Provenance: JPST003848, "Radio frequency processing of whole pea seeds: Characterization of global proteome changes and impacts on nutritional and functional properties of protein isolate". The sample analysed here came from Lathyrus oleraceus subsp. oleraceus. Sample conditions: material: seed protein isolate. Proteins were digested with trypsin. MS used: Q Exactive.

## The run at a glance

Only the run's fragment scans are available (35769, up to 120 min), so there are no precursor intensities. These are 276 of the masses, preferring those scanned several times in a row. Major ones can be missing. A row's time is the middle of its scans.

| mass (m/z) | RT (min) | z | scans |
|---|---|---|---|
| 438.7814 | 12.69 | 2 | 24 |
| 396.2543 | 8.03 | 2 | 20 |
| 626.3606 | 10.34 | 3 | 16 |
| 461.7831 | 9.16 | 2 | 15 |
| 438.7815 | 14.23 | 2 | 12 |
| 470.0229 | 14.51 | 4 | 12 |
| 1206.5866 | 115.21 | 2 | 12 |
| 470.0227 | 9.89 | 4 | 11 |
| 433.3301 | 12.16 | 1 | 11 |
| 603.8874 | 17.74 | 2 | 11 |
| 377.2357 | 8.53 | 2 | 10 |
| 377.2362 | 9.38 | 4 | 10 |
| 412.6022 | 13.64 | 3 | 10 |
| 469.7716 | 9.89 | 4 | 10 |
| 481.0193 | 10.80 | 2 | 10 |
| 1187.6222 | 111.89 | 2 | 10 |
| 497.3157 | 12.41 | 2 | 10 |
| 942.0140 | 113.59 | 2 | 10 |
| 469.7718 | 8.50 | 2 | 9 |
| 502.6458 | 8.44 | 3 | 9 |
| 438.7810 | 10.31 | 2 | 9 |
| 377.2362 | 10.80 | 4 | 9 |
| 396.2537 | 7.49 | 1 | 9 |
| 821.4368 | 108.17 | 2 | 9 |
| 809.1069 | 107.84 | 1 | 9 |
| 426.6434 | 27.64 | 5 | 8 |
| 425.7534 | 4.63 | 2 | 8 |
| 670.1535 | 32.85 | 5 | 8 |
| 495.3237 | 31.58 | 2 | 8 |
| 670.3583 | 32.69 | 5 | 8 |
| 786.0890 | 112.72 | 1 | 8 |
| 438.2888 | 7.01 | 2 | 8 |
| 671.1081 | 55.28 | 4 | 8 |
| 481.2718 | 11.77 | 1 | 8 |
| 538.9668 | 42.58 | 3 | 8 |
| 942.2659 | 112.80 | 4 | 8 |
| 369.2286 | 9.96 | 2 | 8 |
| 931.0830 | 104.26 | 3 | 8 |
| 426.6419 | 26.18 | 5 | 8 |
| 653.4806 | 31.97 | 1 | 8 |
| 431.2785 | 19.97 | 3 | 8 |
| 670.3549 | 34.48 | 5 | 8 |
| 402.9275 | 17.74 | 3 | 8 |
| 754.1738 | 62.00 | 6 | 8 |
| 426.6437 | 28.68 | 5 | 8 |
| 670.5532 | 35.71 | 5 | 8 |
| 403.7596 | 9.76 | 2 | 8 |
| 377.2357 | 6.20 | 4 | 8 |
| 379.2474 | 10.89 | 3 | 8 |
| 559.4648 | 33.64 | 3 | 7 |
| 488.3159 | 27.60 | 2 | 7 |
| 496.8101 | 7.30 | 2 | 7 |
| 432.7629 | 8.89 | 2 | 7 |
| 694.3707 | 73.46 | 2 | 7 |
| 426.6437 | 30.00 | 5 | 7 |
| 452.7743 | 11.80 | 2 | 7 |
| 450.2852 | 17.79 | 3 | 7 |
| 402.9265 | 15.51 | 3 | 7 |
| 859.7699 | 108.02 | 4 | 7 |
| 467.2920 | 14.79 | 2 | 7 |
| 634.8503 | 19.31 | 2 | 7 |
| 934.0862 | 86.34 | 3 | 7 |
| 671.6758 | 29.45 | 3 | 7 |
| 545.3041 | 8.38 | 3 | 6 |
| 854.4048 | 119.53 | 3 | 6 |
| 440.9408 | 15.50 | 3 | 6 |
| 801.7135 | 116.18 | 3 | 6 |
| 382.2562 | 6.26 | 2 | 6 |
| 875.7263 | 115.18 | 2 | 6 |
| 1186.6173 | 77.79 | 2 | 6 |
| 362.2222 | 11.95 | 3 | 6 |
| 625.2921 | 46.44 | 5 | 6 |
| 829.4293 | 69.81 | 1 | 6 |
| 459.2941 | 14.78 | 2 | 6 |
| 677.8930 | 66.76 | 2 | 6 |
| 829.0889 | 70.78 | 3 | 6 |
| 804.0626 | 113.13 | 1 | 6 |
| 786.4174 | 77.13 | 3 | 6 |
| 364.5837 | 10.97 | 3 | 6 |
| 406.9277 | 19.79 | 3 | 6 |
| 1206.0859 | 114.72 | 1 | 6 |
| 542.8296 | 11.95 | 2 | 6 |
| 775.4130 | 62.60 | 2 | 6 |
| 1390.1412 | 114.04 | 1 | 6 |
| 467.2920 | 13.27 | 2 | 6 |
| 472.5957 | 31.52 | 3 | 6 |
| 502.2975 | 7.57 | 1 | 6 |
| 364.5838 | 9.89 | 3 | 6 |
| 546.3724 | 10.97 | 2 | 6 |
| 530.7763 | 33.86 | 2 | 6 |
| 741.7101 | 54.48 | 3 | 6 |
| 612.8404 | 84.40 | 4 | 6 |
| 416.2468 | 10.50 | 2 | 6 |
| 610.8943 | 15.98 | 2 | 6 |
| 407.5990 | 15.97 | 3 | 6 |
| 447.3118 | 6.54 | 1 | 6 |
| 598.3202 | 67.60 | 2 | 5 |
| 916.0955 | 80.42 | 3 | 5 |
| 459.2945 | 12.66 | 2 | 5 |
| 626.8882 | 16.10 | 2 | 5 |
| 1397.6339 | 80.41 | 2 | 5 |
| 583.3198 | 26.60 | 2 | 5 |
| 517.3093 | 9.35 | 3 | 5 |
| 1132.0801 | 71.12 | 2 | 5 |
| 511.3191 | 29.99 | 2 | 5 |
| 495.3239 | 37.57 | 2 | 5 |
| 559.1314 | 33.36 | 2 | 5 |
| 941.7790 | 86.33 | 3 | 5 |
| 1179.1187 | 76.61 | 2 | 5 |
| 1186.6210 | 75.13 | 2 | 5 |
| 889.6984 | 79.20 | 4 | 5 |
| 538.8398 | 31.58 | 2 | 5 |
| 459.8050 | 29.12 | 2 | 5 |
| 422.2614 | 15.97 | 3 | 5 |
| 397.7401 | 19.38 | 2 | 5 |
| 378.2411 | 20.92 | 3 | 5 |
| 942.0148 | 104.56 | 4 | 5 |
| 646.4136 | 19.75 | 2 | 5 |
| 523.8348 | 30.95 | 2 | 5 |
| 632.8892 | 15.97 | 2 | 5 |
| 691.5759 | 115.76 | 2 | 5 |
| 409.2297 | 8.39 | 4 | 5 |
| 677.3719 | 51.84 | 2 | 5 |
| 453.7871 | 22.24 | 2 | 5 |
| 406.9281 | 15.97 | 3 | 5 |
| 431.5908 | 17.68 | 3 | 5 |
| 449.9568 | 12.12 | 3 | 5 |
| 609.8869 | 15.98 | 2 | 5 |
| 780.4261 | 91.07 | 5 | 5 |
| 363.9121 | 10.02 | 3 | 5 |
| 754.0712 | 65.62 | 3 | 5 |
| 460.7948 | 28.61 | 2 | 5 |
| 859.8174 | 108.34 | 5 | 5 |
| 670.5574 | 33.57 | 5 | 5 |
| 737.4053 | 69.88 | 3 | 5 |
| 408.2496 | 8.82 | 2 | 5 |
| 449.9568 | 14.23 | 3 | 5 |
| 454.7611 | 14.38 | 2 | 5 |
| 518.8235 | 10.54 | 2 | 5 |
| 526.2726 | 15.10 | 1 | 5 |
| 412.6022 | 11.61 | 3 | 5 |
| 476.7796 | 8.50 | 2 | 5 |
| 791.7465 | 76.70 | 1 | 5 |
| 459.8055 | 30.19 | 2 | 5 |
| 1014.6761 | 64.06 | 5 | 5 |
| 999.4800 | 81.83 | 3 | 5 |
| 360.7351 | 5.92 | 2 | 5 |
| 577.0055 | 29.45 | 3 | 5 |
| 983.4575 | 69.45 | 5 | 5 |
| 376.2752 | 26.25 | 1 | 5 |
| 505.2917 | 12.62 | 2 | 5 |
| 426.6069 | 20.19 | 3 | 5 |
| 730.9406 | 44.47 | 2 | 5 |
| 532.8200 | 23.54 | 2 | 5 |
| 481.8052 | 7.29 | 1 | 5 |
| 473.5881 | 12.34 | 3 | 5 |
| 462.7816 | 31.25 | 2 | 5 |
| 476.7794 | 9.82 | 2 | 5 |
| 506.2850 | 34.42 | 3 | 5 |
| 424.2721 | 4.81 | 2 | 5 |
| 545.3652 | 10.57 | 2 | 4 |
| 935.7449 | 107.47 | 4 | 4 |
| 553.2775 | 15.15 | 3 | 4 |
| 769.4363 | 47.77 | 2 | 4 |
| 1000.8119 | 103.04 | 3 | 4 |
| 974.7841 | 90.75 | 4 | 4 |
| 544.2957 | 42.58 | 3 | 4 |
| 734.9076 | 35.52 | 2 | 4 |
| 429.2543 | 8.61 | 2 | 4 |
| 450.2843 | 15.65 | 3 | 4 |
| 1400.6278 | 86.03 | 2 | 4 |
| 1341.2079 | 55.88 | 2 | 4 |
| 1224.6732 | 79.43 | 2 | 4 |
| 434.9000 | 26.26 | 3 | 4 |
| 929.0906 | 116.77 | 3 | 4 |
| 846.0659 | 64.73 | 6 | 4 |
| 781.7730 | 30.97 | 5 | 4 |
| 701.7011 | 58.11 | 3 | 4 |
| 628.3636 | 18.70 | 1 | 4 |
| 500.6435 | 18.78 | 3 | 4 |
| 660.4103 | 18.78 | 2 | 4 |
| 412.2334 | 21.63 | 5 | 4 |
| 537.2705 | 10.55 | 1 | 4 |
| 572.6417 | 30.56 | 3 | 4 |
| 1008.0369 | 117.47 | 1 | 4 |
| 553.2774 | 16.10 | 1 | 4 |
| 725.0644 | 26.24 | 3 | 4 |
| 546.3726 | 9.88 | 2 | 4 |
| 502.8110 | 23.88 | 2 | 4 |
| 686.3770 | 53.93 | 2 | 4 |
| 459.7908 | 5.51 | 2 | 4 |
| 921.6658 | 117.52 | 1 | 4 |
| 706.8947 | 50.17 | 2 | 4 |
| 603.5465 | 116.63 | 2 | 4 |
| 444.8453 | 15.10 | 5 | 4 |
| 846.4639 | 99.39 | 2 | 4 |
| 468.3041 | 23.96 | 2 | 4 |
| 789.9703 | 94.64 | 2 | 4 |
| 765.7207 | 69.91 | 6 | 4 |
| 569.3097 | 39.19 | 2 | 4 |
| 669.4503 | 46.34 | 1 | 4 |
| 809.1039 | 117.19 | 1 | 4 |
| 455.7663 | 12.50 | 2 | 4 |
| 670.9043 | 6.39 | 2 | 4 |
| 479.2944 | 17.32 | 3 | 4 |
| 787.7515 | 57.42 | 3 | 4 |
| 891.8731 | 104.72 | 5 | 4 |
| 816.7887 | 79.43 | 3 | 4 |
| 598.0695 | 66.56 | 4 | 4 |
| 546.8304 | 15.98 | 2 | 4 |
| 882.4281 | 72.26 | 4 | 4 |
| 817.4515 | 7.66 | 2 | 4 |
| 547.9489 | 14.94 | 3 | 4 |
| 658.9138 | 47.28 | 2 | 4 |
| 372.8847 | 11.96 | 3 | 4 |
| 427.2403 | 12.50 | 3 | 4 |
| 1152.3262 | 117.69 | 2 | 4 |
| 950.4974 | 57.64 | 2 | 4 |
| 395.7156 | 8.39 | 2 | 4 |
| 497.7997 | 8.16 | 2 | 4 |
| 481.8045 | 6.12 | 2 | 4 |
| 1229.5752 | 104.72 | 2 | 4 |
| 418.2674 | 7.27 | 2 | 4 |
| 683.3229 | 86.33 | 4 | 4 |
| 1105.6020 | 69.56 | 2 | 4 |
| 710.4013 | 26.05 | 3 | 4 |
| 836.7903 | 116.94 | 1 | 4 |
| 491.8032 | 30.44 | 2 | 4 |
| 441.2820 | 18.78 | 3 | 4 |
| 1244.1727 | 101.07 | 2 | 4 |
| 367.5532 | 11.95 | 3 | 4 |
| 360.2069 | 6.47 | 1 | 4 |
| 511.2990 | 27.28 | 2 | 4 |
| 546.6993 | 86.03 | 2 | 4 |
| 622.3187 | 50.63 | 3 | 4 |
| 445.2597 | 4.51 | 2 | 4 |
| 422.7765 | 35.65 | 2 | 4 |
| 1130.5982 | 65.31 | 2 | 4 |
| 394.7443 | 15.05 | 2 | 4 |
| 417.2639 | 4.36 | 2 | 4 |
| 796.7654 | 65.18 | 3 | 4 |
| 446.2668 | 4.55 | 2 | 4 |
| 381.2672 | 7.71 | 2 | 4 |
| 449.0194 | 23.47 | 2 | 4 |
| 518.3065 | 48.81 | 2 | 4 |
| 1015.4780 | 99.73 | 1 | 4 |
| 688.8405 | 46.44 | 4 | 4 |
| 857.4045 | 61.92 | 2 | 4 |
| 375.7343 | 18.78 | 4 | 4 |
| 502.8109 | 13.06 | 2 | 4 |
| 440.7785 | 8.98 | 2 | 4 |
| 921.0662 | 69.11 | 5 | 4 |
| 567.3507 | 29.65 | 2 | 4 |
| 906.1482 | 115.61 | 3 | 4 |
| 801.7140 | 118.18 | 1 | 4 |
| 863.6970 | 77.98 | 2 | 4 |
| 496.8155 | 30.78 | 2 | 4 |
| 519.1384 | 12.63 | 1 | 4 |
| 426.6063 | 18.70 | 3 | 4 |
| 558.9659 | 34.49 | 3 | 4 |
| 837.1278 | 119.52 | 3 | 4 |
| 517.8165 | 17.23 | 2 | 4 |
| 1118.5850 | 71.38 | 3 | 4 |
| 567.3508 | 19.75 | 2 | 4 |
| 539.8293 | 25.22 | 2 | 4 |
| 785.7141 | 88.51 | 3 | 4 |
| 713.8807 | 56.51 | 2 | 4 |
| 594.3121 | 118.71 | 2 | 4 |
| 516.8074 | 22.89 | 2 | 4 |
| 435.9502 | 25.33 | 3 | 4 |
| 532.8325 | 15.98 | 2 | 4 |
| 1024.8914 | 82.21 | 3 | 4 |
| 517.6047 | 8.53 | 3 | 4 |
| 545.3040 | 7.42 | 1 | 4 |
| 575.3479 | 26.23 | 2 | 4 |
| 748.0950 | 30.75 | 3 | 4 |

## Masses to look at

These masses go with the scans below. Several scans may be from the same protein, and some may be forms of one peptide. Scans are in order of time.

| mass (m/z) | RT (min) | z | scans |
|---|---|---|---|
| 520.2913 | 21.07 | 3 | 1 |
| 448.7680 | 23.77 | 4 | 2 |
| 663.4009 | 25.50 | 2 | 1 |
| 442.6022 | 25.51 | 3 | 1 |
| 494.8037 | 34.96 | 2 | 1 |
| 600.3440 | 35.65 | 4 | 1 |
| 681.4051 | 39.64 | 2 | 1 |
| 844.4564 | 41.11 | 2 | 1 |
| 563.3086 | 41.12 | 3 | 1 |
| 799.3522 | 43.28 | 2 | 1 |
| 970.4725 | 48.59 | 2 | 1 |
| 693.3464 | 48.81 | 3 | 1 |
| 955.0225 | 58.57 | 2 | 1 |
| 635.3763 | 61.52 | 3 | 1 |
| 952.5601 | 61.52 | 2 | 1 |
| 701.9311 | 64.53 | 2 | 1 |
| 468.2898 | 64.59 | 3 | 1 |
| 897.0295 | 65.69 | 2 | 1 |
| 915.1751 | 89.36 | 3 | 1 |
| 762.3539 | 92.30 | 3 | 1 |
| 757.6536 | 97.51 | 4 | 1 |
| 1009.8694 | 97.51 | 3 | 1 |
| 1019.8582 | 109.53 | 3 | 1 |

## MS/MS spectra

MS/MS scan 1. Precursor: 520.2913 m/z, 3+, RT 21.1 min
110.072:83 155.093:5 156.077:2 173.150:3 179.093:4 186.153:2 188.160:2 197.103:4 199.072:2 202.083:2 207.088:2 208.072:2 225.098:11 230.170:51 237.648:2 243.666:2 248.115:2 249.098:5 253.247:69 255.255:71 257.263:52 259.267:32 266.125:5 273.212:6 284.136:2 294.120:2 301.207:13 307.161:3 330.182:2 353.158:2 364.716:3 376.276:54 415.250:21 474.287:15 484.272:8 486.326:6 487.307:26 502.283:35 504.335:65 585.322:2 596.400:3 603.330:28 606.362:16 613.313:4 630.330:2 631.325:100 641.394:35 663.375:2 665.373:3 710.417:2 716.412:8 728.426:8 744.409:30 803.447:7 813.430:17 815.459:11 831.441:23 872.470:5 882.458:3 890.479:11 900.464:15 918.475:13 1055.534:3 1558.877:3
Ions assigned: immonium H at 110.072; SH-CO internal at 197.103; NS internal at 202.083; SH-H2O internal at 207.088; SH internal at 225.098; whole tag at 230.170; HQ internal at 266.125; a1 at 273.212; b1 at 301.207; SHQ internal at 353.158; y4 2+ at 364.716; y1 at 376.276; b2 at 415.250; a3 at 474.287; b3-H2O at 484.272; y2-H2O at 486.326; y2-NH3 at 487.307; b3 at 502.283; y2 at 504.335; a4 at 603.330; b4-H2O at 613.313; b4 at 631.325; y3 at 641.394; y4-H2O at 710.417; a5 at 716.412; y4 at 728.426; b5 at 744.409; a6 at 803.447; b6-H2O at 813.430; y5 at 815.459; b6 at 831.441; a7 at 890.479; b7-H2O at 900.464; b7 at 918.475; b8 at 1055.534
Candidate peptides:
1. (+229.16)-ANSELSSHQK(+229.16) | firm, 99%

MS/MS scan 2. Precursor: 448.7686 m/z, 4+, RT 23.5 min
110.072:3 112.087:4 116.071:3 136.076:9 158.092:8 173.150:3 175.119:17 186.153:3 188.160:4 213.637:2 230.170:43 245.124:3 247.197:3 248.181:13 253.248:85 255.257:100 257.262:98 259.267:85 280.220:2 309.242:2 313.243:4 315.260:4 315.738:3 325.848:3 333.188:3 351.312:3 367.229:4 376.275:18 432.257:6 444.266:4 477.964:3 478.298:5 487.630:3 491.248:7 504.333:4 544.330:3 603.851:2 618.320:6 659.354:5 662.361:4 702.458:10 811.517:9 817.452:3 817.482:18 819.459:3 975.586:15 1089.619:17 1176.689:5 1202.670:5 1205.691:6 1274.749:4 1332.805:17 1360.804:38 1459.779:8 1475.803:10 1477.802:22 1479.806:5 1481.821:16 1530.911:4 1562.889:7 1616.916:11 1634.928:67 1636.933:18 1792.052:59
Ions assigned: immonium R-NH3 at 112.087; y1-NH3 at 158.092; y1 at 175.119; whole tag at 230.170; y2-NH3 at 245.124; y3 at 333.188; y4 at 432.257; precursor-H2O 4+ at 444.266; y6 at 618.320; b2 at 702.458; b3 at 817.482; y7 at 975.586; a6 at 1332.805; b6 at 1360.804; b8 at 1530.911; precursor at 1792.052
Candidate peptides:
1. (+229.16)-K(+229.16)DDK(+229.16)GEVASR | good, 90%

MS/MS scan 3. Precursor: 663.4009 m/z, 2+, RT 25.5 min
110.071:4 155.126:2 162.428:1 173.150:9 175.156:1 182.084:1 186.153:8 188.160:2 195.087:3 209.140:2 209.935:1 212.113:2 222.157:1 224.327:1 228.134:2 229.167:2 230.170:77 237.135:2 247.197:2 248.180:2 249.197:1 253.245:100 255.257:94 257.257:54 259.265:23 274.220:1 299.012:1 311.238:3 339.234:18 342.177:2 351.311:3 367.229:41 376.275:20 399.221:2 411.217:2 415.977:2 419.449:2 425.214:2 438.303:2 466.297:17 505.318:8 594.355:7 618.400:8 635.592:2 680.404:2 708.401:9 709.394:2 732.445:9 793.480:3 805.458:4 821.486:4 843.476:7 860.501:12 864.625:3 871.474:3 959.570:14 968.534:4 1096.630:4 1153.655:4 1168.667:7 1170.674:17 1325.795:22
Ions assigned: immonium H at 110.071; whole tag at 230.170; a1 at 339.234; VQN internal at 342.177; b1 at 367.229; y1 at 376.275; a2 at 438.303; b2 at 466.297; y2 at 505.318; b3 at 594.355; y3 at 618.400; a4 at 680.404; b4 at 708.401; y4 at 732.445; b5 at 821.486; y5-NH3 at 843.476; y5 at 860.501; y6 at 959.570; precursor at 1325.795
Candidate peptides:
1. (+229.16)-HVQNLEK(+229.16) | firm, 99%

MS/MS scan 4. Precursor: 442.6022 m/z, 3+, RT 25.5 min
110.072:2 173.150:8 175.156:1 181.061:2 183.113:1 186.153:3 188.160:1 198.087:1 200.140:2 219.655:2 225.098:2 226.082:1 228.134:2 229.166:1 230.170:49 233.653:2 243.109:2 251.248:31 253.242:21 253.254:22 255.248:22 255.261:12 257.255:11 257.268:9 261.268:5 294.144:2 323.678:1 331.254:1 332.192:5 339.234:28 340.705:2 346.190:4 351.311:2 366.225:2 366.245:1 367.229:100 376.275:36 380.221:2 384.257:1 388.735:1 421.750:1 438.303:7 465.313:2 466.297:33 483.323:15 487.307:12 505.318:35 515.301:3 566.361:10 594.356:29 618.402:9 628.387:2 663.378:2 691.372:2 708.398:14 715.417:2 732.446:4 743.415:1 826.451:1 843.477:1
Same neutral mass as scan 3, in a different charge state and at about the same time. Shared peaks include scan 3's b1, b2, b3, b4, y1, y2, y3 and y4.
Ions assigned: immonium H at 110.072; VQ-CO internal at 200.140; VQ internal at 228.134; whole tag at 230.170; b2 2+ at 233.653; QN internal at 243.109; a1 at 339.234; b4-NH3 2+ at 346.190; b1 at 367.229; y1 at 376.275; y5-H2O 2+ at 421.750; a2 at 438.303; b2 at 466.297; y2-H2O at 487.307; y2 at 505.318; a3 at 566.361; b3 at 594.356; y3 at 618.402; b4-NH3 at 691.372; b4 at 708.398; y4-NH3 at 715.417; y4 at 732.446; y5-NH3 at 843.477
Candidate peptides:
1. (+229.16)-HVQNLEK(+229.16) | firm, 99%

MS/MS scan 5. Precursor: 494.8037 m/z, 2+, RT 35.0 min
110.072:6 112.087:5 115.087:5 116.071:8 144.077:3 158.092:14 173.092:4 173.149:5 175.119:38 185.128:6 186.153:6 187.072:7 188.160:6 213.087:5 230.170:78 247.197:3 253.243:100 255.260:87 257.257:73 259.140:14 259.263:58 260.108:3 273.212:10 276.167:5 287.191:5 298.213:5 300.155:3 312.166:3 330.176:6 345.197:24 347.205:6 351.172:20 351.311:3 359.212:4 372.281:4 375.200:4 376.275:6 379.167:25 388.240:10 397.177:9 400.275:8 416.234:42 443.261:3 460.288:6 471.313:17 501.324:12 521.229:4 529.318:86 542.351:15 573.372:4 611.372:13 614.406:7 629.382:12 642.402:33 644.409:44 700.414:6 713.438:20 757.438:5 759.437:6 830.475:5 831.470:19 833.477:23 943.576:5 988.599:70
Ions assigned: immonium R-NH3 at 112.087; y1-NH3 at 158.092; y1 at 175.119; whole tag at 230.170; y2-NH3 at 259.140; y2 at 276.167; y5 2+ at 287.191; ALI internal at 298.213; y3-NH3 at 330.176; b1 at 345.197; y3 at 347.205; a2 at 388.240; b2 at 416.234; y4-NH3 at 443.261; y4 at 460.288; a3 at 501.324; b3 at 529.318; y5 at 573.372; a4 at 614.406; b4 at 642.402; y6 at 644.409; b5 at 713.438; precursor at 988.599
Candidate peptides:
1. (+229.16)-DALIATR | firm, 99%

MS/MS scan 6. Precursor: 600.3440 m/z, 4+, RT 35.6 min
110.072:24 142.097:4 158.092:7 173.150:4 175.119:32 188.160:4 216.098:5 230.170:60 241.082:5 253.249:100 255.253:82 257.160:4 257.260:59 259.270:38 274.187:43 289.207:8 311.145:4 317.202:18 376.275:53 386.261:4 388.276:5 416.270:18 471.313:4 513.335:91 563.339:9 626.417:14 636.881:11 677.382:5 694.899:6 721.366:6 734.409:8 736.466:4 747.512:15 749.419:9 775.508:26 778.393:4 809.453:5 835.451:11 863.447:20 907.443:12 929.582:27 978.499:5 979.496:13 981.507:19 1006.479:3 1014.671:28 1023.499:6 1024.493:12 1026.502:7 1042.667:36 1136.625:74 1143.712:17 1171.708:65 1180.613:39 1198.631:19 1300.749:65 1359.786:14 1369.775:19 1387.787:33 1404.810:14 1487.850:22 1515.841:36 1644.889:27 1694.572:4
Ions assigned: immonium H at 110.072; whole tag at 230.170; a1 at 289.207; b1 at 317.202; y1 at 376.275; y2 at 513.335; y3 at 626.417; y4-H2O at 736.466; a3 at 747.512; b10-H2O 2+ at 749.419; b3 at 775.508; b5 at 929.582; a6 at 1014.671; b6 at 1042.667; a7 at 1143.712; b7 at 1171.708; b8 at 1300.749; a9 at 1359.786; b9-H2O at 1369.775; b9 at 1387.787; a10 at 1487.850; b10 at 1515.841; b11 at 1644.889
Candidate peptides:
1. (+229.16)-STK(+229.16)PGLEESQEQIHK(+229.16) | firm, 99%

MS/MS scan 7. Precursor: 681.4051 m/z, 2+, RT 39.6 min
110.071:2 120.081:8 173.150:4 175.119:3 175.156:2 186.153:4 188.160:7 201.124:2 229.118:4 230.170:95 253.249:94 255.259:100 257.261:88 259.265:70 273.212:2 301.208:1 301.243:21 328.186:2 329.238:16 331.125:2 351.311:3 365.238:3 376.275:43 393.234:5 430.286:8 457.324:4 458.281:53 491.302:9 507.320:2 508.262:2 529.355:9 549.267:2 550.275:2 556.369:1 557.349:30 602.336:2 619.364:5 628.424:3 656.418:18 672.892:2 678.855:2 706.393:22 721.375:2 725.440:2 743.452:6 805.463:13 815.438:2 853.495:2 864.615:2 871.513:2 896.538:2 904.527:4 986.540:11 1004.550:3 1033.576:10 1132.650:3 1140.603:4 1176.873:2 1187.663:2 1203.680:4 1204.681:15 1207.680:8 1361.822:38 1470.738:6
Ions assigned: whole tag at 230.170; a1 at 301.243; EVV internal at 328.186; b1 at 329.238; SQD internal at 331.125; y1 at 376.275; a2 at 430.286; b2 at 458.281; y2 at 491.302; a3 at 529.355; b3 at 557.349; y3-NH3 at 602.336; y3 at 619.364; a4 at 628.424; b4 at 656.418; precursor-NH3 2+ at 672.892; y4 at 706.393; b5-H2O at 725.440; b5 at 743.452; y5 at 805.463; b6-H2O at 853.495; b6 at 871.513; y6 at 904.527; b7 at 986.540; y7 at 1033.576
Candidate peptides:
1. (+229.16)-VEVVSQDK(+229.16) | firm, 99%

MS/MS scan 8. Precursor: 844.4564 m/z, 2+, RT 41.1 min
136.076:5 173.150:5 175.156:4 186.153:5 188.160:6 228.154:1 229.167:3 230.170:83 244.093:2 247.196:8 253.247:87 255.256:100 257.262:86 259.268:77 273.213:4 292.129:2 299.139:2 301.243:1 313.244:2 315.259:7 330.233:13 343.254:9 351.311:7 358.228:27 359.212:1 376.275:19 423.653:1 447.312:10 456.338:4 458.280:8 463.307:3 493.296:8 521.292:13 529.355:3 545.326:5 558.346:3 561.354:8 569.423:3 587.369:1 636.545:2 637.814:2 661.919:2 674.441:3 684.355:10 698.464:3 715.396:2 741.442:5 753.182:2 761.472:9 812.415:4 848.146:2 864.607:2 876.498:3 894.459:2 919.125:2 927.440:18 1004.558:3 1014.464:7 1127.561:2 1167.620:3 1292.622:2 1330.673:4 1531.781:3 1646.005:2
Ions assigned: immonium Y at 136.076; whole tag at 230.170; a1 at 330.233; b1 at 358.228; y1 at 376.275; y2 at 447.312; a2 at 493.296; b2 at 521.292; y3 at 561.354; y4 at 674.441; b3 at 684.355; y5 at 761.472; b4 at 812.415; y6 at 876.498; b5 at 927.440; y7 at 1004.558; b6 at 1014.464; b7 at 1127.561; y8 at 1167.620; y9 at 1330.673
Candidate peptides:
1. (+229.16)-QYYQDSLNAK(+229.16) | firm, 99%

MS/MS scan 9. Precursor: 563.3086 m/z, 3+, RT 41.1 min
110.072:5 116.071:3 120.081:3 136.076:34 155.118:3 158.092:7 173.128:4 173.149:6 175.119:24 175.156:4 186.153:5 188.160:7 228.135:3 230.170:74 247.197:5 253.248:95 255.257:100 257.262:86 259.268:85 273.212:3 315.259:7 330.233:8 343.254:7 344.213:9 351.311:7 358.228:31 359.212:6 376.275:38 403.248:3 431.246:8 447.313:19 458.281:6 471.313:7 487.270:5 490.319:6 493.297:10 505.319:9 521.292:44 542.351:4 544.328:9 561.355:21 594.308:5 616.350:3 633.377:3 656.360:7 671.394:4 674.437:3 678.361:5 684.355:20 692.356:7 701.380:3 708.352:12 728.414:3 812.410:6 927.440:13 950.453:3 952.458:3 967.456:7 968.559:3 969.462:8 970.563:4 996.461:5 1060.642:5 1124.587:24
The same neutral mass as scan 8, at another charge and at about the same time. The peaks in common include scan 8's b2, b3, b4, b5, y1, y2, y3 and y4.
Ions assigned: immonium Y at 136.076; whole tag at 230.170; a1 at 330.233; b1 at 358.228; y1 at 376.275; y2 at 447.313; a2 at 493.297; b2 at 521.292; y3-NH3 at 544.328; y3 at 561.355; a3 at 656.360; y4 at 674.437; b3 at 684.355; b4 at 812.410; b5 at 927.440; b6-H2O at 996.461
Candidate peptides:
1. (+229.16)-QYYQDSLNAK(+229.16) | firm, 99%
Probable co-eluting peptide: (+229.16)-IQAEGTNLQEK(+229.16) (3+, m/z 563.66): b2 at 471.313; y2 at 505.319; b3 at 542.351; y3 at 633.377; b4 at 671.394; b5 at 728.414

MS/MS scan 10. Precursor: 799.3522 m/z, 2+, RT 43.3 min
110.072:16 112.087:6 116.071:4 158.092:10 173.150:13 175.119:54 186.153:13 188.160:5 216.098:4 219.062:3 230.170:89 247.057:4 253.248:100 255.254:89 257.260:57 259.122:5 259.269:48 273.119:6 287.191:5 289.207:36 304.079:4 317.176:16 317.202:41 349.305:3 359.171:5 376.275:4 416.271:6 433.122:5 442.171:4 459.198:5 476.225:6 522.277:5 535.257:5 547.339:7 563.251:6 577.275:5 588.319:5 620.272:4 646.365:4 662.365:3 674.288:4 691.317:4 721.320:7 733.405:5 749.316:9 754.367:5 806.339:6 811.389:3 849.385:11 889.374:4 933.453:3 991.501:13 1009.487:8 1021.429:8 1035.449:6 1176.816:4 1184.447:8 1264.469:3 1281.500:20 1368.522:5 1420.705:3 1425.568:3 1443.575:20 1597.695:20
Ions assigned: immonium R-NH3 at 112.087; y1-NH3 at 158.092; y1 at 175.119; whole tag at 230.170; y2-NH3 at 273.119; a1 at 289.207; PC[+45.9877]G internal at 304.079; b1 at 317.202; PC[+45.9877]GE internal at 433.122; y3-NH3 at 459.198; y3 at 476.225; a3 at 535.257; b3 at 563.251; y4 at 577.275; b4 at 620.272; y5-NH3 at 674.288; y5 at 691.317; a5 at 721.320; b5 at 749.316; b6 at 806.339; y7 at 849.385; b7-H2O at 889.374; b8 at 1021.429; y9 at 1035.449; y10 at 1184.447; y11-NH3 at 1264.469; y11 at 1281.500; precursor at 1597.695
Candidate peptides:
1. [+229.1629]-SPC[+45.9877]GEGTNTWDR | good, 90%

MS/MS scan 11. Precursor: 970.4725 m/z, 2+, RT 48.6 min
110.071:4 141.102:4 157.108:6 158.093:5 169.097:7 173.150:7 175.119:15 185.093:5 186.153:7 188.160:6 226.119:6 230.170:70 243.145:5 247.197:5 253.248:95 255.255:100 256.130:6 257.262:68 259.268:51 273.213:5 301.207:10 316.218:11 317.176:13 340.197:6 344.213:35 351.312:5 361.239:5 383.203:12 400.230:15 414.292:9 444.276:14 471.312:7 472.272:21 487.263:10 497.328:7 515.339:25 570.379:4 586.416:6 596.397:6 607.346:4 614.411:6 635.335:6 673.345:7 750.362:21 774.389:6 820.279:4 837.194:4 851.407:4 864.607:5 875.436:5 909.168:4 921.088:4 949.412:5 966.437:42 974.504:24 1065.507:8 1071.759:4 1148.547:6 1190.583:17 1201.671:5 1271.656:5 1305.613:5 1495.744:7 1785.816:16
Ions assigned: y1-H2O at 157.108; y1-NH3 at 158.093; y1 at 175.119; PAG internal at 226.119; whole tag at 230.170; SPA internal at 256.130; a1 at 316.218; b1 at 344.213; y4-NH3 at 383.203; y4 at 400.230; a2 at 444.276; b2 at 472.272; y5 at 487.263; a3 at 607.346; b3 at 635.335; y6 at 673.345; b4 at 750.362; y7 at 774.389; b5 at 851.407; y8 at 875.436; b6-NH3 at 949.412; b6 at 966.437; y9 at 974.504; b7 at 1065.507; b8-H2O at 1148.547; y11 at 1190.583; y12 at 1305.613
Candidate peptides:
1. (+229.16)-NQYDTDVTTWSPAGR | firm, 99%

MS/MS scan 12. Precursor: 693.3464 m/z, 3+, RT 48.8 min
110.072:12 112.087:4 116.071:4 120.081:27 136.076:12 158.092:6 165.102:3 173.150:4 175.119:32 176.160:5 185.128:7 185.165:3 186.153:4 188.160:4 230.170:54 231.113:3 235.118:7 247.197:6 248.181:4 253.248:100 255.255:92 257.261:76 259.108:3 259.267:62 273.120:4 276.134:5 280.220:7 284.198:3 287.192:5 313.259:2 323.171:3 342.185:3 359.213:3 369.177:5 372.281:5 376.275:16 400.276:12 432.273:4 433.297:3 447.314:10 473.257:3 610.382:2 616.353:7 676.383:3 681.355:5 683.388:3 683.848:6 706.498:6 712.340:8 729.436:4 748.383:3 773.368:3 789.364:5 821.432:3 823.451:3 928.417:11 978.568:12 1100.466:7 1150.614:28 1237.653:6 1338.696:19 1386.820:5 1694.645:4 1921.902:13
Ions assigned: immonium R-NH3 at 112.087; immonium F at 120.081; y1-NH3 at 158.092; y1 at 175.119; whole tag at 230.170; y2-NH3 at 273.120; b3 2+ at 432.273; b8 2+ at 683.848; a2 at 706.498; y5 at 712.340; b9-H2O 2+ at 748.383; y7 at 928.417; b4 at 978.568; y9 at 1100.466; b6 at 1150.614; b7 at 1237.653
Candidate peptides:
1. (+229.16)-K(+229.16)FEDGDSEFQFDR | firm, 99%

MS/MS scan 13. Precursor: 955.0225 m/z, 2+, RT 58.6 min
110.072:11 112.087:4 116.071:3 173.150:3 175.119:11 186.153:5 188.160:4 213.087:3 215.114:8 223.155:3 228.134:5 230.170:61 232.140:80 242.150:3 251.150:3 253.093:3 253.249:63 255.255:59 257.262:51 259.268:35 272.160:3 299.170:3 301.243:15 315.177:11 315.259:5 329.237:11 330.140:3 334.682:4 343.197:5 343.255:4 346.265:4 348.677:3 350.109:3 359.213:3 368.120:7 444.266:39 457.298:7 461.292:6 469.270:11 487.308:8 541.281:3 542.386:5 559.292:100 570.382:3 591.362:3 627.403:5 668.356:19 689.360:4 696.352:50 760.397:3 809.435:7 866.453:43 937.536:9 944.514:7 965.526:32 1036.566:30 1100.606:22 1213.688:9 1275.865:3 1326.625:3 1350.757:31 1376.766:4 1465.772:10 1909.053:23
Ions assigned: immonium H at 110.072; immonium R-NH3 at 112.087; y1 at 175.119; y2-NH3 at 215.114; HI-CO internal at 223.155; GVA internal at 228.134; whole tag at 230.170; y2 at 232.140; IAG internal at 242.150; HI internal at 251.150; DH internal at 253.093; GLT internal at 272.160; a1 at 301.243; b1 at 329.237; y3-NH3 at 330.140; AGLT internal at 343.197; DDH internal at 368.120; b2 at 444.266; b3-H2O at 541.281; b3 at 559.292; a4 at 668.356; y7 at 689.360; b4 at 696.352; y8 at 760.397; b5 at 809.435; b6 at 866.453; a7 at 937.536; y10 at 944.514; b7 at 965.526; b8 at 1036.566; y12 at 1100.606; y13 at 1213.688; y14 at 1350.757; y15 at 1465.772
Candidate peptides:
1. (+229.16)-VDDHIGVAIAGLTADGR | firm, 99%

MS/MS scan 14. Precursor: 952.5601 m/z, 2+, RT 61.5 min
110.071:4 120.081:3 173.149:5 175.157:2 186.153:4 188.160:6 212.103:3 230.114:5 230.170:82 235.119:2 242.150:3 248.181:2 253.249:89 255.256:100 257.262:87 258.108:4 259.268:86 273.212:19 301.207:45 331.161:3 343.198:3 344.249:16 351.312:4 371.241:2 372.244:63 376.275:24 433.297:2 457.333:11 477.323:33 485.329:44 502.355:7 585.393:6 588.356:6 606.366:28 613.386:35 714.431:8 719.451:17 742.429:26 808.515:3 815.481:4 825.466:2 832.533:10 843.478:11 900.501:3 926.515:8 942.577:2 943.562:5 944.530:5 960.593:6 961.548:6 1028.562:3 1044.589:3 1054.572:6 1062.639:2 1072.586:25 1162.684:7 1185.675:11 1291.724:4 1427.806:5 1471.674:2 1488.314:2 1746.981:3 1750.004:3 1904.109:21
Ions assigned: TQ-H2O internal at 212.103; TQ internal at 230.114; whole tag at 230.170; LQ internal at 242.150; QE internal at 258.108; a1 at 273.212; b1 at 301.207; TTQ internal at 331.161; TQL internal at 343.198; a2 at 344.249; b2 at 372.244; y1 at 376.275; a3 at 457.333; y2 at 477.323; b3 at 485.329; a4 at 585.393; y3-H2O at 588.356; y3 at 606.366; b4 at 613.386; a5 at 714.431; y4 at 719.451; b5 at 742.429; a6 at 815.481; b6-H2O at 825.466; y5 at 832.533; b6 at 843.478; b7-H2O at 926.515; y6-H2O at 942.577; precursor-H2O 2+ at 943.562; b7 at 944.530; y6 at 960.593; a8 at 1044.589; b8-H2O at 1054.572; b8 at 1072.586; y8 at 1162.684; b9 at 1185.675; y9 at 1291.724; b11 at 1427.806; precursor at 1904.109
Candidate peptides:
1. (+229.16)-AALQETTQLIETK(+229.16) | firm, 99%

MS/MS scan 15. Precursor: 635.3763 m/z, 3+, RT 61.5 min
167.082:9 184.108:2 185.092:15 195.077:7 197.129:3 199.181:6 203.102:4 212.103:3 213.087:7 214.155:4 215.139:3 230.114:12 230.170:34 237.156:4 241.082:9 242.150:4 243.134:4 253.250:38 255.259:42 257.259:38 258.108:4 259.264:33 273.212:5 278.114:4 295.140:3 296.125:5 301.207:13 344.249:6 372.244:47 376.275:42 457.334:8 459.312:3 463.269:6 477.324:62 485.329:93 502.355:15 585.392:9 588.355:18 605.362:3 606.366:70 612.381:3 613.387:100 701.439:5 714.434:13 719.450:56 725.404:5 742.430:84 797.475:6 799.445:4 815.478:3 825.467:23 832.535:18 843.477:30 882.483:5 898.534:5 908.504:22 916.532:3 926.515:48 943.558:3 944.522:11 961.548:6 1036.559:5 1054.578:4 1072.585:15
The same neutral mass as scan 14, at another charge and at about the same time. Shared peaks include that scan's b6, b7, b8, y1, y2, y3, y4 and y5.
Ions assigned: TT-H2O internal at 185.092; TT internal at 203.102; TQ-H2O internal at 212.103; LQ-CO internal at 214.155; IE-CO internal at 215.139; TQ internal at 230.114; whole tag at 230.170; LQ internal at 242.150; IE internal at 243.134; QE internal at 258.108; a1 at 273.212; b1 at 301.207; a2 at 344.249; b2 at 372.244; y1 at 376.275; a3 at 457.334; y2-H2O at 459.312; y2 at 477.324; b3 at 485.329; a4 at 585.392; y3-H2O at 588.355; y3 at 606.366; b4 at 613.387; y4-H2O at 701.439; a5 at 714.434; y4 at 719.450; b5-NH3 at 725.404; b5 at 742.430; a6 at 815.478; b6-H2O at 825.467; y5 at 832.535; b6 at 843.477; a7 at 916.532; b7-H2O at 926.515; y6-NH3 at 943.558; b7 at 944.522; b8-H2O at 1054.578; b8 at 1072.585
Candidate peptides:
1. (+229.16)-AALQETTQLIETK(+229.16) | firm, 99%

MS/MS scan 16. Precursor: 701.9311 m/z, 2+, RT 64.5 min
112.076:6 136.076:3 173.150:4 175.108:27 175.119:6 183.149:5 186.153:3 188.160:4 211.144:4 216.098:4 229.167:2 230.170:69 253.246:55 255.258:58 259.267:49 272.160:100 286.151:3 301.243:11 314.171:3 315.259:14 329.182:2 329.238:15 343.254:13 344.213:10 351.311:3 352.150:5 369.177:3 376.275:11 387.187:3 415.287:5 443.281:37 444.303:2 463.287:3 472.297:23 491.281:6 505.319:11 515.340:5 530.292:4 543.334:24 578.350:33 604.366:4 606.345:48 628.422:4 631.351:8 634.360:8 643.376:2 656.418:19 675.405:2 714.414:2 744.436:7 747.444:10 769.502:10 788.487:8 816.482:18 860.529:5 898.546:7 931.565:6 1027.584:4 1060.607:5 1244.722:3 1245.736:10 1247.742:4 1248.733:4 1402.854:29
Ions assigned: whole tag at 230.170; EAL internal at 314.171; a1 at 315.259; b1 at 343.254; y1 at 376.275; a2 at 444.303; b2 at 472.297; y2 at 505.319; a3 at 515.340; b3 at 543.334; a4 at 628.422; y3 at 634.360; b4 at 656.418; y4 at 747.444; b5 at 769.502; y5 at 860.529; b6 at 898.546; y6 at 931.565; b7 at 1027.584; y7 at 1060.607; precursor at 1402.854
Candidate peptides:
1. (+229.16)-IEALLEEK(+229.16) | firm, 99%

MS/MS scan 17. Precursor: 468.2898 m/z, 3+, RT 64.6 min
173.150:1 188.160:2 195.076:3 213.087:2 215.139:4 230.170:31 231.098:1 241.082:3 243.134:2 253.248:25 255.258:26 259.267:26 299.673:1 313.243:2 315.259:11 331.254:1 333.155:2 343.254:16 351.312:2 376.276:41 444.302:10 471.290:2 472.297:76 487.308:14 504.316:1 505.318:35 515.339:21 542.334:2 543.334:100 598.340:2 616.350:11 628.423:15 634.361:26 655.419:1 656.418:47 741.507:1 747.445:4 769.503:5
Same neutral mass as scan 16, in a different charge state and at about the same time. The peaks in common include scan 16's b2, b3, b4, b5, y1, y2, y3 and y4.
Ions assigned: LE-CO internal at 215.139; whole tag at 230.170; LE internal at 243.134; a1 at 315.259; b1 at 343.254; y1 at 376.276; a2 at 444.302; b2 at 472.297; y2-H2O at 487.308; y2 at 505.318; a3 at 515.339; b3 at 543.334; y3-H2O at 616.350; a4 at 628.423; y3 at 634.361; b4 at 656.418; a5 at 741.507; y4 at 747.445; b5 at 769.503
Candidate peptides:
1. (+229.16)-IEALLEEK(+229.16) | firm, 99%

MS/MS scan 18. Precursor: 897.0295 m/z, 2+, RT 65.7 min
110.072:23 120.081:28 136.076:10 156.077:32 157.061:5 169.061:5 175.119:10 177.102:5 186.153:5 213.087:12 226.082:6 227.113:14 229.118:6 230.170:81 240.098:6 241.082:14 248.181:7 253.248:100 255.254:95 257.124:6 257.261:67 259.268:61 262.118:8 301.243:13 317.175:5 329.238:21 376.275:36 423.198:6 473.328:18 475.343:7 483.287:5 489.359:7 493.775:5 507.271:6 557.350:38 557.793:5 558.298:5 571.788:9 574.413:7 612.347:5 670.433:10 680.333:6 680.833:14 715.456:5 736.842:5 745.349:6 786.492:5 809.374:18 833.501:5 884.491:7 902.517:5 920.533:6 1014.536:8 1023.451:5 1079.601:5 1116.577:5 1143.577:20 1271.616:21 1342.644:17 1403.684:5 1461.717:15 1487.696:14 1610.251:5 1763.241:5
Ions assigned: immonium Y at 136.076; whole tag at 230.170; a1 at 301.243; b1 at 329.238; y1 at 376.275; y2 at 475.343; b3 at 557.350; y3 at 574.413; b4 at 670.433; y5 at 786.492; b5 at 833.501; b6-H2O at 902.517; b6 at 920.533
Candidate peptides:
1. (+229.16)-VIDLYSSPDVVK(+229.16) | firm, 99%

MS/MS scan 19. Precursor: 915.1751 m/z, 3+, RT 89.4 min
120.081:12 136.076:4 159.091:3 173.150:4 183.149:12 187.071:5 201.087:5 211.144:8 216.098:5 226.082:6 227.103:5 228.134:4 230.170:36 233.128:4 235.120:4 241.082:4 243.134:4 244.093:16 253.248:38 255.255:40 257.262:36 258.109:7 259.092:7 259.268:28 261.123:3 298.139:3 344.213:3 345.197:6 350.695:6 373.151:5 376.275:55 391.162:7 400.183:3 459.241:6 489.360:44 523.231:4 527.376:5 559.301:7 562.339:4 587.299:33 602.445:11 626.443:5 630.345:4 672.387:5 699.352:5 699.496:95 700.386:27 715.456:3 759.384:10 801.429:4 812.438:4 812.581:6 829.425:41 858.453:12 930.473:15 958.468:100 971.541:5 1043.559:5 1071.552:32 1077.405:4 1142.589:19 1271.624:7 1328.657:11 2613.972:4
Ions assigned: immonium F at 120.081; IP-CO internal at 183.149; EG internal at 187.071; AE internal at 201.087; IP internal at 211.144; NE-CO internal at 216.098; NE-H2O internal at 226.082; NI internal at 228.134; whole tag at 230.170; EE-H2O internal at 241.082; IE internal at 243.134; NE internal at 244.093; AEG internal at 258.109; EE internal at 259.092; b1 at 345.197; NEF-H2O internal at 373.151; y1 at 376.275; NEF internal at 391.162; EGVN internal at 400.183; b2 at 459.241; y2 at 489.360; a3 at 559.301; b3 at 587.299; y3 at 602.445; a4 at 672.387; y4 at 699.496; b4 at 700.386; a5 at 801.429; y5 at 812.581; b5 at 829.425; a6 at 930.473; b6 at 958.468; a7 at 1043.559; b7 at 1071.552; b8 at 1142.589; b9 at 1271.624; b10 at 1328.657
Candidate peptides:
1. (+229.16)-DNQIEEIAEGVNEFNIPIIK(+229.16) | good, 90%

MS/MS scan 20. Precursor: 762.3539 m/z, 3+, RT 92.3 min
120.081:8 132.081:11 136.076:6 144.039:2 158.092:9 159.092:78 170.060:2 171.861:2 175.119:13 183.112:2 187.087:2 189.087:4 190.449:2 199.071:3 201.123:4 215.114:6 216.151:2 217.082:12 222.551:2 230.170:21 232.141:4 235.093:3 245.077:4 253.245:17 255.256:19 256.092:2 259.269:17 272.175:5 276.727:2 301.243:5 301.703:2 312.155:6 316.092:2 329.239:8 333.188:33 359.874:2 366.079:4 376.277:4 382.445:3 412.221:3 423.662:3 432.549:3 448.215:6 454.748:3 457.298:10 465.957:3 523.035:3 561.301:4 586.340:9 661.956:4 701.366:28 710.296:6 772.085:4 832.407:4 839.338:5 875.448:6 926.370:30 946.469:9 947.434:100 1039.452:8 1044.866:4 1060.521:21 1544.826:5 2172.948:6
Ions assigned: y1-NH3 at 158.092; immonium W at 159.092; y1 at 175.119; LS-H2O internal at 183.112; SE-CO internal at 189.087; SE-H2O internal at 199.071; LS internal at 201.123; y2-NH3 at 215.114; SE internal at 217.082; whole tag at 230.170; y2 at 232.141; ED internal at 245.077; a1 at 301.243; b1 at 329.239; y3 at 333.188; SEC[+45.9877] internal at 366.079; y4 at 448.215; b2 at 457.298; y5 at 561.301; b3 at 586.340; b4 at 701.366; y6 at 710.296; b5 at 832.407; y7 at 839.338; y8 at 926.370; b6 at 947.434; y9 at 1039.452; b7 at 1060.521
Candidate peptides:
1. [+229.1629]-VQEDMDLWLSEC[+45.9877]IDTGR | good, 90%

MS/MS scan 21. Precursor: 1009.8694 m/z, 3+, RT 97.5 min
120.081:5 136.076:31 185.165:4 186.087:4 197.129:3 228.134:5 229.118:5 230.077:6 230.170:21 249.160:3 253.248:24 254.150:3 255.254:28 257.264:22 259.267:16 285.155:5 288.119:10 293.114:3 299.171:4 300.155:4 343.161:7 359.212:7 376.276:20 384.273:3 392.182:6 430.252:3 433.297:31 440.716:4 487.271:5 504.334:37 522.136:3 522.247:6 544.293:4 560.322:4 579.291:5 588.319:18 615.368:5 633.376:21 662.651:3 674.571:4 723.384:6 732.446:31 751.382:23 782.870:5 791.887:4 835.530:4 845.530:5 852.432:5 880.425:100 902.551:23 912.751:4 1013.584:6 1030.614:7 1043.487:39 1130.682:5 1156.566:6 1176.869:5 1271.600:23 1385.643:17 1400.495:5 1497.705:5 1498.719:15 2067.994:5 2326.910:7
Ions assigned: immonium Y at 136.076; QG internal at 186.087; NI internal at 228.134; LD internal at 229.118; DN internal at 230.077; whole tag at 230.170; VQG internal at 285.155; TGE internal at 288.119; YE internal at 293.114; QGI internal at 299.171; GEL internal at 300.155; LDN internal at 343.161; b1 at 359.212; y1 at 376.276; YLD internal at 392.182; b2 at 430.252; y2 at 433.297; b3 at 487.271; y3 at 504.334; a4 at 560.322; b4 at 588.319; y4-H2O at 615.368; y4 at 633.376; a5 at 723.384; y5 at 732.446; b5 at 751.382; y6 at 845.530; a6 at 852.432; b6 at 880.425; y7 at 902.551; y8-NH3 at 1013.584; y8 at 1030.614; b7 at 1043.487; b8 at 1156.566; b9 at 1271.600; b10 at 1385.643; b11 at 1498.719
Candidate peptides:
1. (+229.16)-EAGTYEYLDNITGELVQGIVEAGK(+229.16) | firm, 99%

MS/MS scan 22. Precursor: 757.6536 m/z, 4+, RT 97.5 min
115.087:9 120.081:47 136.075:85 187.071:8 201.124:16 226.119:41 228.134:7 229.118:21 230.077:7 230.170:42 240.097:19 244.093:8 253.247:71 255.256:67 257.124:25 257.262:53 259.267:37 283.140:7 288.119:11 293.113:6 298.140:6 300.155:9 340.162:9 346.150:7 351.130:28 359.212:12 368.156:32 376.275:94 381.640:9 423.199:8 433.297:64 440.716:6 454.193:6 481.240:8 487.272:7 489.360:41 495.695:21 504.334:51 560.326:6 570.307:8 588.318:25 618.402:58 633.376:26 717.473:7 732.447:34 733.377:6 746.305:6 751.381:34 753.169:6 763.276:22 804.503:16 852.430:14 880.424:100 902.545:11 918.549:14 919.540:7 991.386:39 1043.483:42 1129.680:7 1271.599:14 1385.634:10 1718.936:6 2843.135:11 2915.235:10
The same neutral mass as scan 21, at another charge and at about the same time. Recurring here: scan 21's b9, b10, y1, y2, y3, y4, y5 and y7.
Ions assigned: immonium Y at 136.075; GE internal at 187.071; LD-CO internal at 201.124; NI internal at 228.134; LD internal at 229.118; DN internal at 230.077; whole tag at 230.170; TGE internal at 288.119; YE internal at 293.113; GEL internal at 300.155; b1 at 359.212; y1 at 376.275; y2 at 433.297; b3 at 487.272; y3 at 504.334; a4 at 560.326; b4-H2O at 570.307; b4 at 588.318; y4 at 633.376; y5 at 732.447; b5-H2O at 733.377; b5 at 751.381; a6 at 852.430; b6 at 880.424; y7 at 902.545; b7 at 1043.483; y9 at 1129.680; b9 at 1271.599; b10 at 1385.634
Candidate peptides:
1. (+229.16)-EAGTYEYLDNITGELVQGIVEAGK(+229.16) | firm, 99%

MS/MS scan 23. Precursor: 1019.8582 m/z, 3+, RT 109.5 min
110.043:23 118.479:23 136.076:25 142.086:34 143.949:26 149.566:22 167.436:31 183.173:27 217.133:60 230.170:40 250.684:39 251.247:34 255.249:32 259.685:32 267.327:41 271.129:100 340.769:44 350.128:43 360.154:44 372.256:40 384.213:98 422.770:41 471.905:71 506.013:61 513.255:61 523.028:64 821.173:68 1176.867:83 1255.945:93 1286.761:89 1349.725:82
Ions assigned: none
Candidate peptides: unknown

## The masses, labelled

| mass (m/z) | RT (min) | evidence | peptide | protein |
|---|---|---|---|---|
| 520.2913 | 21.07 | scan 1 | (+229.16)-ANSELSSHQK(+229.16) | Proteasome subunit alpha type-6 (A0A9D4W288) |
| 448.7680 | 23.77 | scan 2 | (+229.16)-K(+229.16)DDK(+229.16)GEVASR | Uncharacterized protein (A0A9D5GW67) |
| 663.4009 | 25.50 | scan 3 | (+229.16)-HVQNLEK(+229.16) | 40S ribosomal protein S20-2 (A0A9D4WZC0) |
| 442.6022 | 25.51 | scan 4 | (+229.16)-HVQNLEK(+229.16) | 40S ribosomal protein S20-2 (A0A9D4WZC0) |
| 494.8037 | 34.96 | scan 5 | (+229.16)-DALIATR | Proteasome subunit alpha type-6 (A0A9D4W288) |
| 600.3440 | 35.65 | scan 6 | (+229.16)-STK(+229.16)PGLEESQEQIHK(+229.16) | a variant or close relative of 40S ribosomal protein S20-2 (A0A9D4WZC0) |
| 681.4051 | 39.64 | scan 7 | (+229.16)-VEVVSQDK(+229.16) | Uncharacterized protein (A0A9D5GW67) |
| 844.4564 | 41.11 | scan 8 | (+229.16)-QYYQDSLNAK(+229.16) | Serine protease eda2 (A0A9D4XE43) |
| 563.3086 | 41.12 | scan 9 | (+229.16)-QYYQDSLNAK(+229.16) | Serine protease eda2 (A0A9D4XE43) |
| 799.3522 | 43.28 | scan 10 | [+229.1629]-SPC[+45.9877]GEGTNTWDR | 40S ribosomal protein S20-2 (A0A9D4WZC0) |
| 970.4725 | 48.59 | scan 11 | (+229.16)-NQYDTDVTTWSPAGR | Proteasome subunit alpha type-6 (A0A9D4W288) |
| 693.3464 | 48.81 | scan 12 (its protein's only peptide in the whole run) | (+229.16)-K(+229.16)FEDGDSEFQFDR | Phytocyanin domain-containing protein (A0A9D4X463) (rests on one peptide) |
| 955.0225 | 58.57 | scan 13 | (+229.16)-VDDHIGVAIAGLTADGR | Proteasome subunit alpha type-6 (A0A9D4W288) |
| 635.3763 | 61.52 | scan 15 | (+229.16)-AALQETTQLIETK(+229.16) | Serine protease eda2 (A0A9D4XE43) |
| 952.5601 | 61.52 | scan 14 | (+229.16)-AALQETTQLIETK(+229.16) | Serine protease eda2 (A0A9D4XE43) |
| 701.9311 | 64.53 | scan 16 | (+229.16)-IEALLEEK(+229.16) | Uncharacterized protein (A0A9D5GW67) |
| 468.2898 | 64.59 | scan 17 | (+229.16)-IEALLEEK(+229.16) | Uncharacterized protein (A0A9D5GW67) |
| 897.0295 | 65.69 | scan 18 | (+229.16)-VIDLYSSPDVVK(+229.16) | 40S ribosomal protein S20-2 (A0A9D4WZC0) |
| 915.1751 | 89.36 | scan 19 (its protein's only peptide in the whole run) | (+229.16)-DNQIEEIAEGVNEFNIPIIK(+229.16) | Amidase domain-containing protein (A0A9D4ZVD8) (rests on one peptide) |
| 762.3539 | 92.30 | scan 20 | [+229.1629]-VQEDMDLWLSEC[+45.9877]IDTGR | Serine protease eda2 (A0A9D4XE43) |
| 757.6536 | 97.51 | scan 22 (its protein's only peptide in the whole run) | (+229.16)-EAGTYEYLDNITGELVQGIVEAGK(+229.16) | glutamate-1-semialdehyde 2,1-aminomutase (A0A9D4WIQ7) (rests on one peptide) |
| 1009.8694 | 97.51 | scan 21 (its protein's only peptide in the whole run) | (+229.16)-EAGTYEYLDNITGELVQGIVEAGK(+229.16) | glutamate-1-semialdehyde 2,1-aminomutase (A0A9D4WIQ7) (rests on one peptide) |
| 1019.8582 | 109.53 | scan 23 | unassigned | - |

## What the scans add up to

- Scans 1, 5, 11 and 13: 4 peptides of Proteasome subunit alpha type-6 (KIW84_060180, A0A9D4W288). These scans cover residues 34-48, 82-91, 96-112 and 220-226 of its 315 residues.
- Scans 2, 7, 16 and 17: 3 peptides of Uncharacterized protein (KIW84_012355, A0A9D5GW67). These scans cover residues 112-119, 302-311 and 374-381 of its 403 residues.
- Scans 3, 4, 6, 10 and 18: 4 peptides of 40S ribosomal protein S20-2 (KIW84_056810, A0A9D4WZC0) or of its close relatives.
- Scans 8, 9, 14, 15 and 20: 3 peptides of Serine protease eda2 (KIW84_042964, A0A9D4XE43). These scans cover residues 151-160, 226-238 and 468-484 of its 487 residues.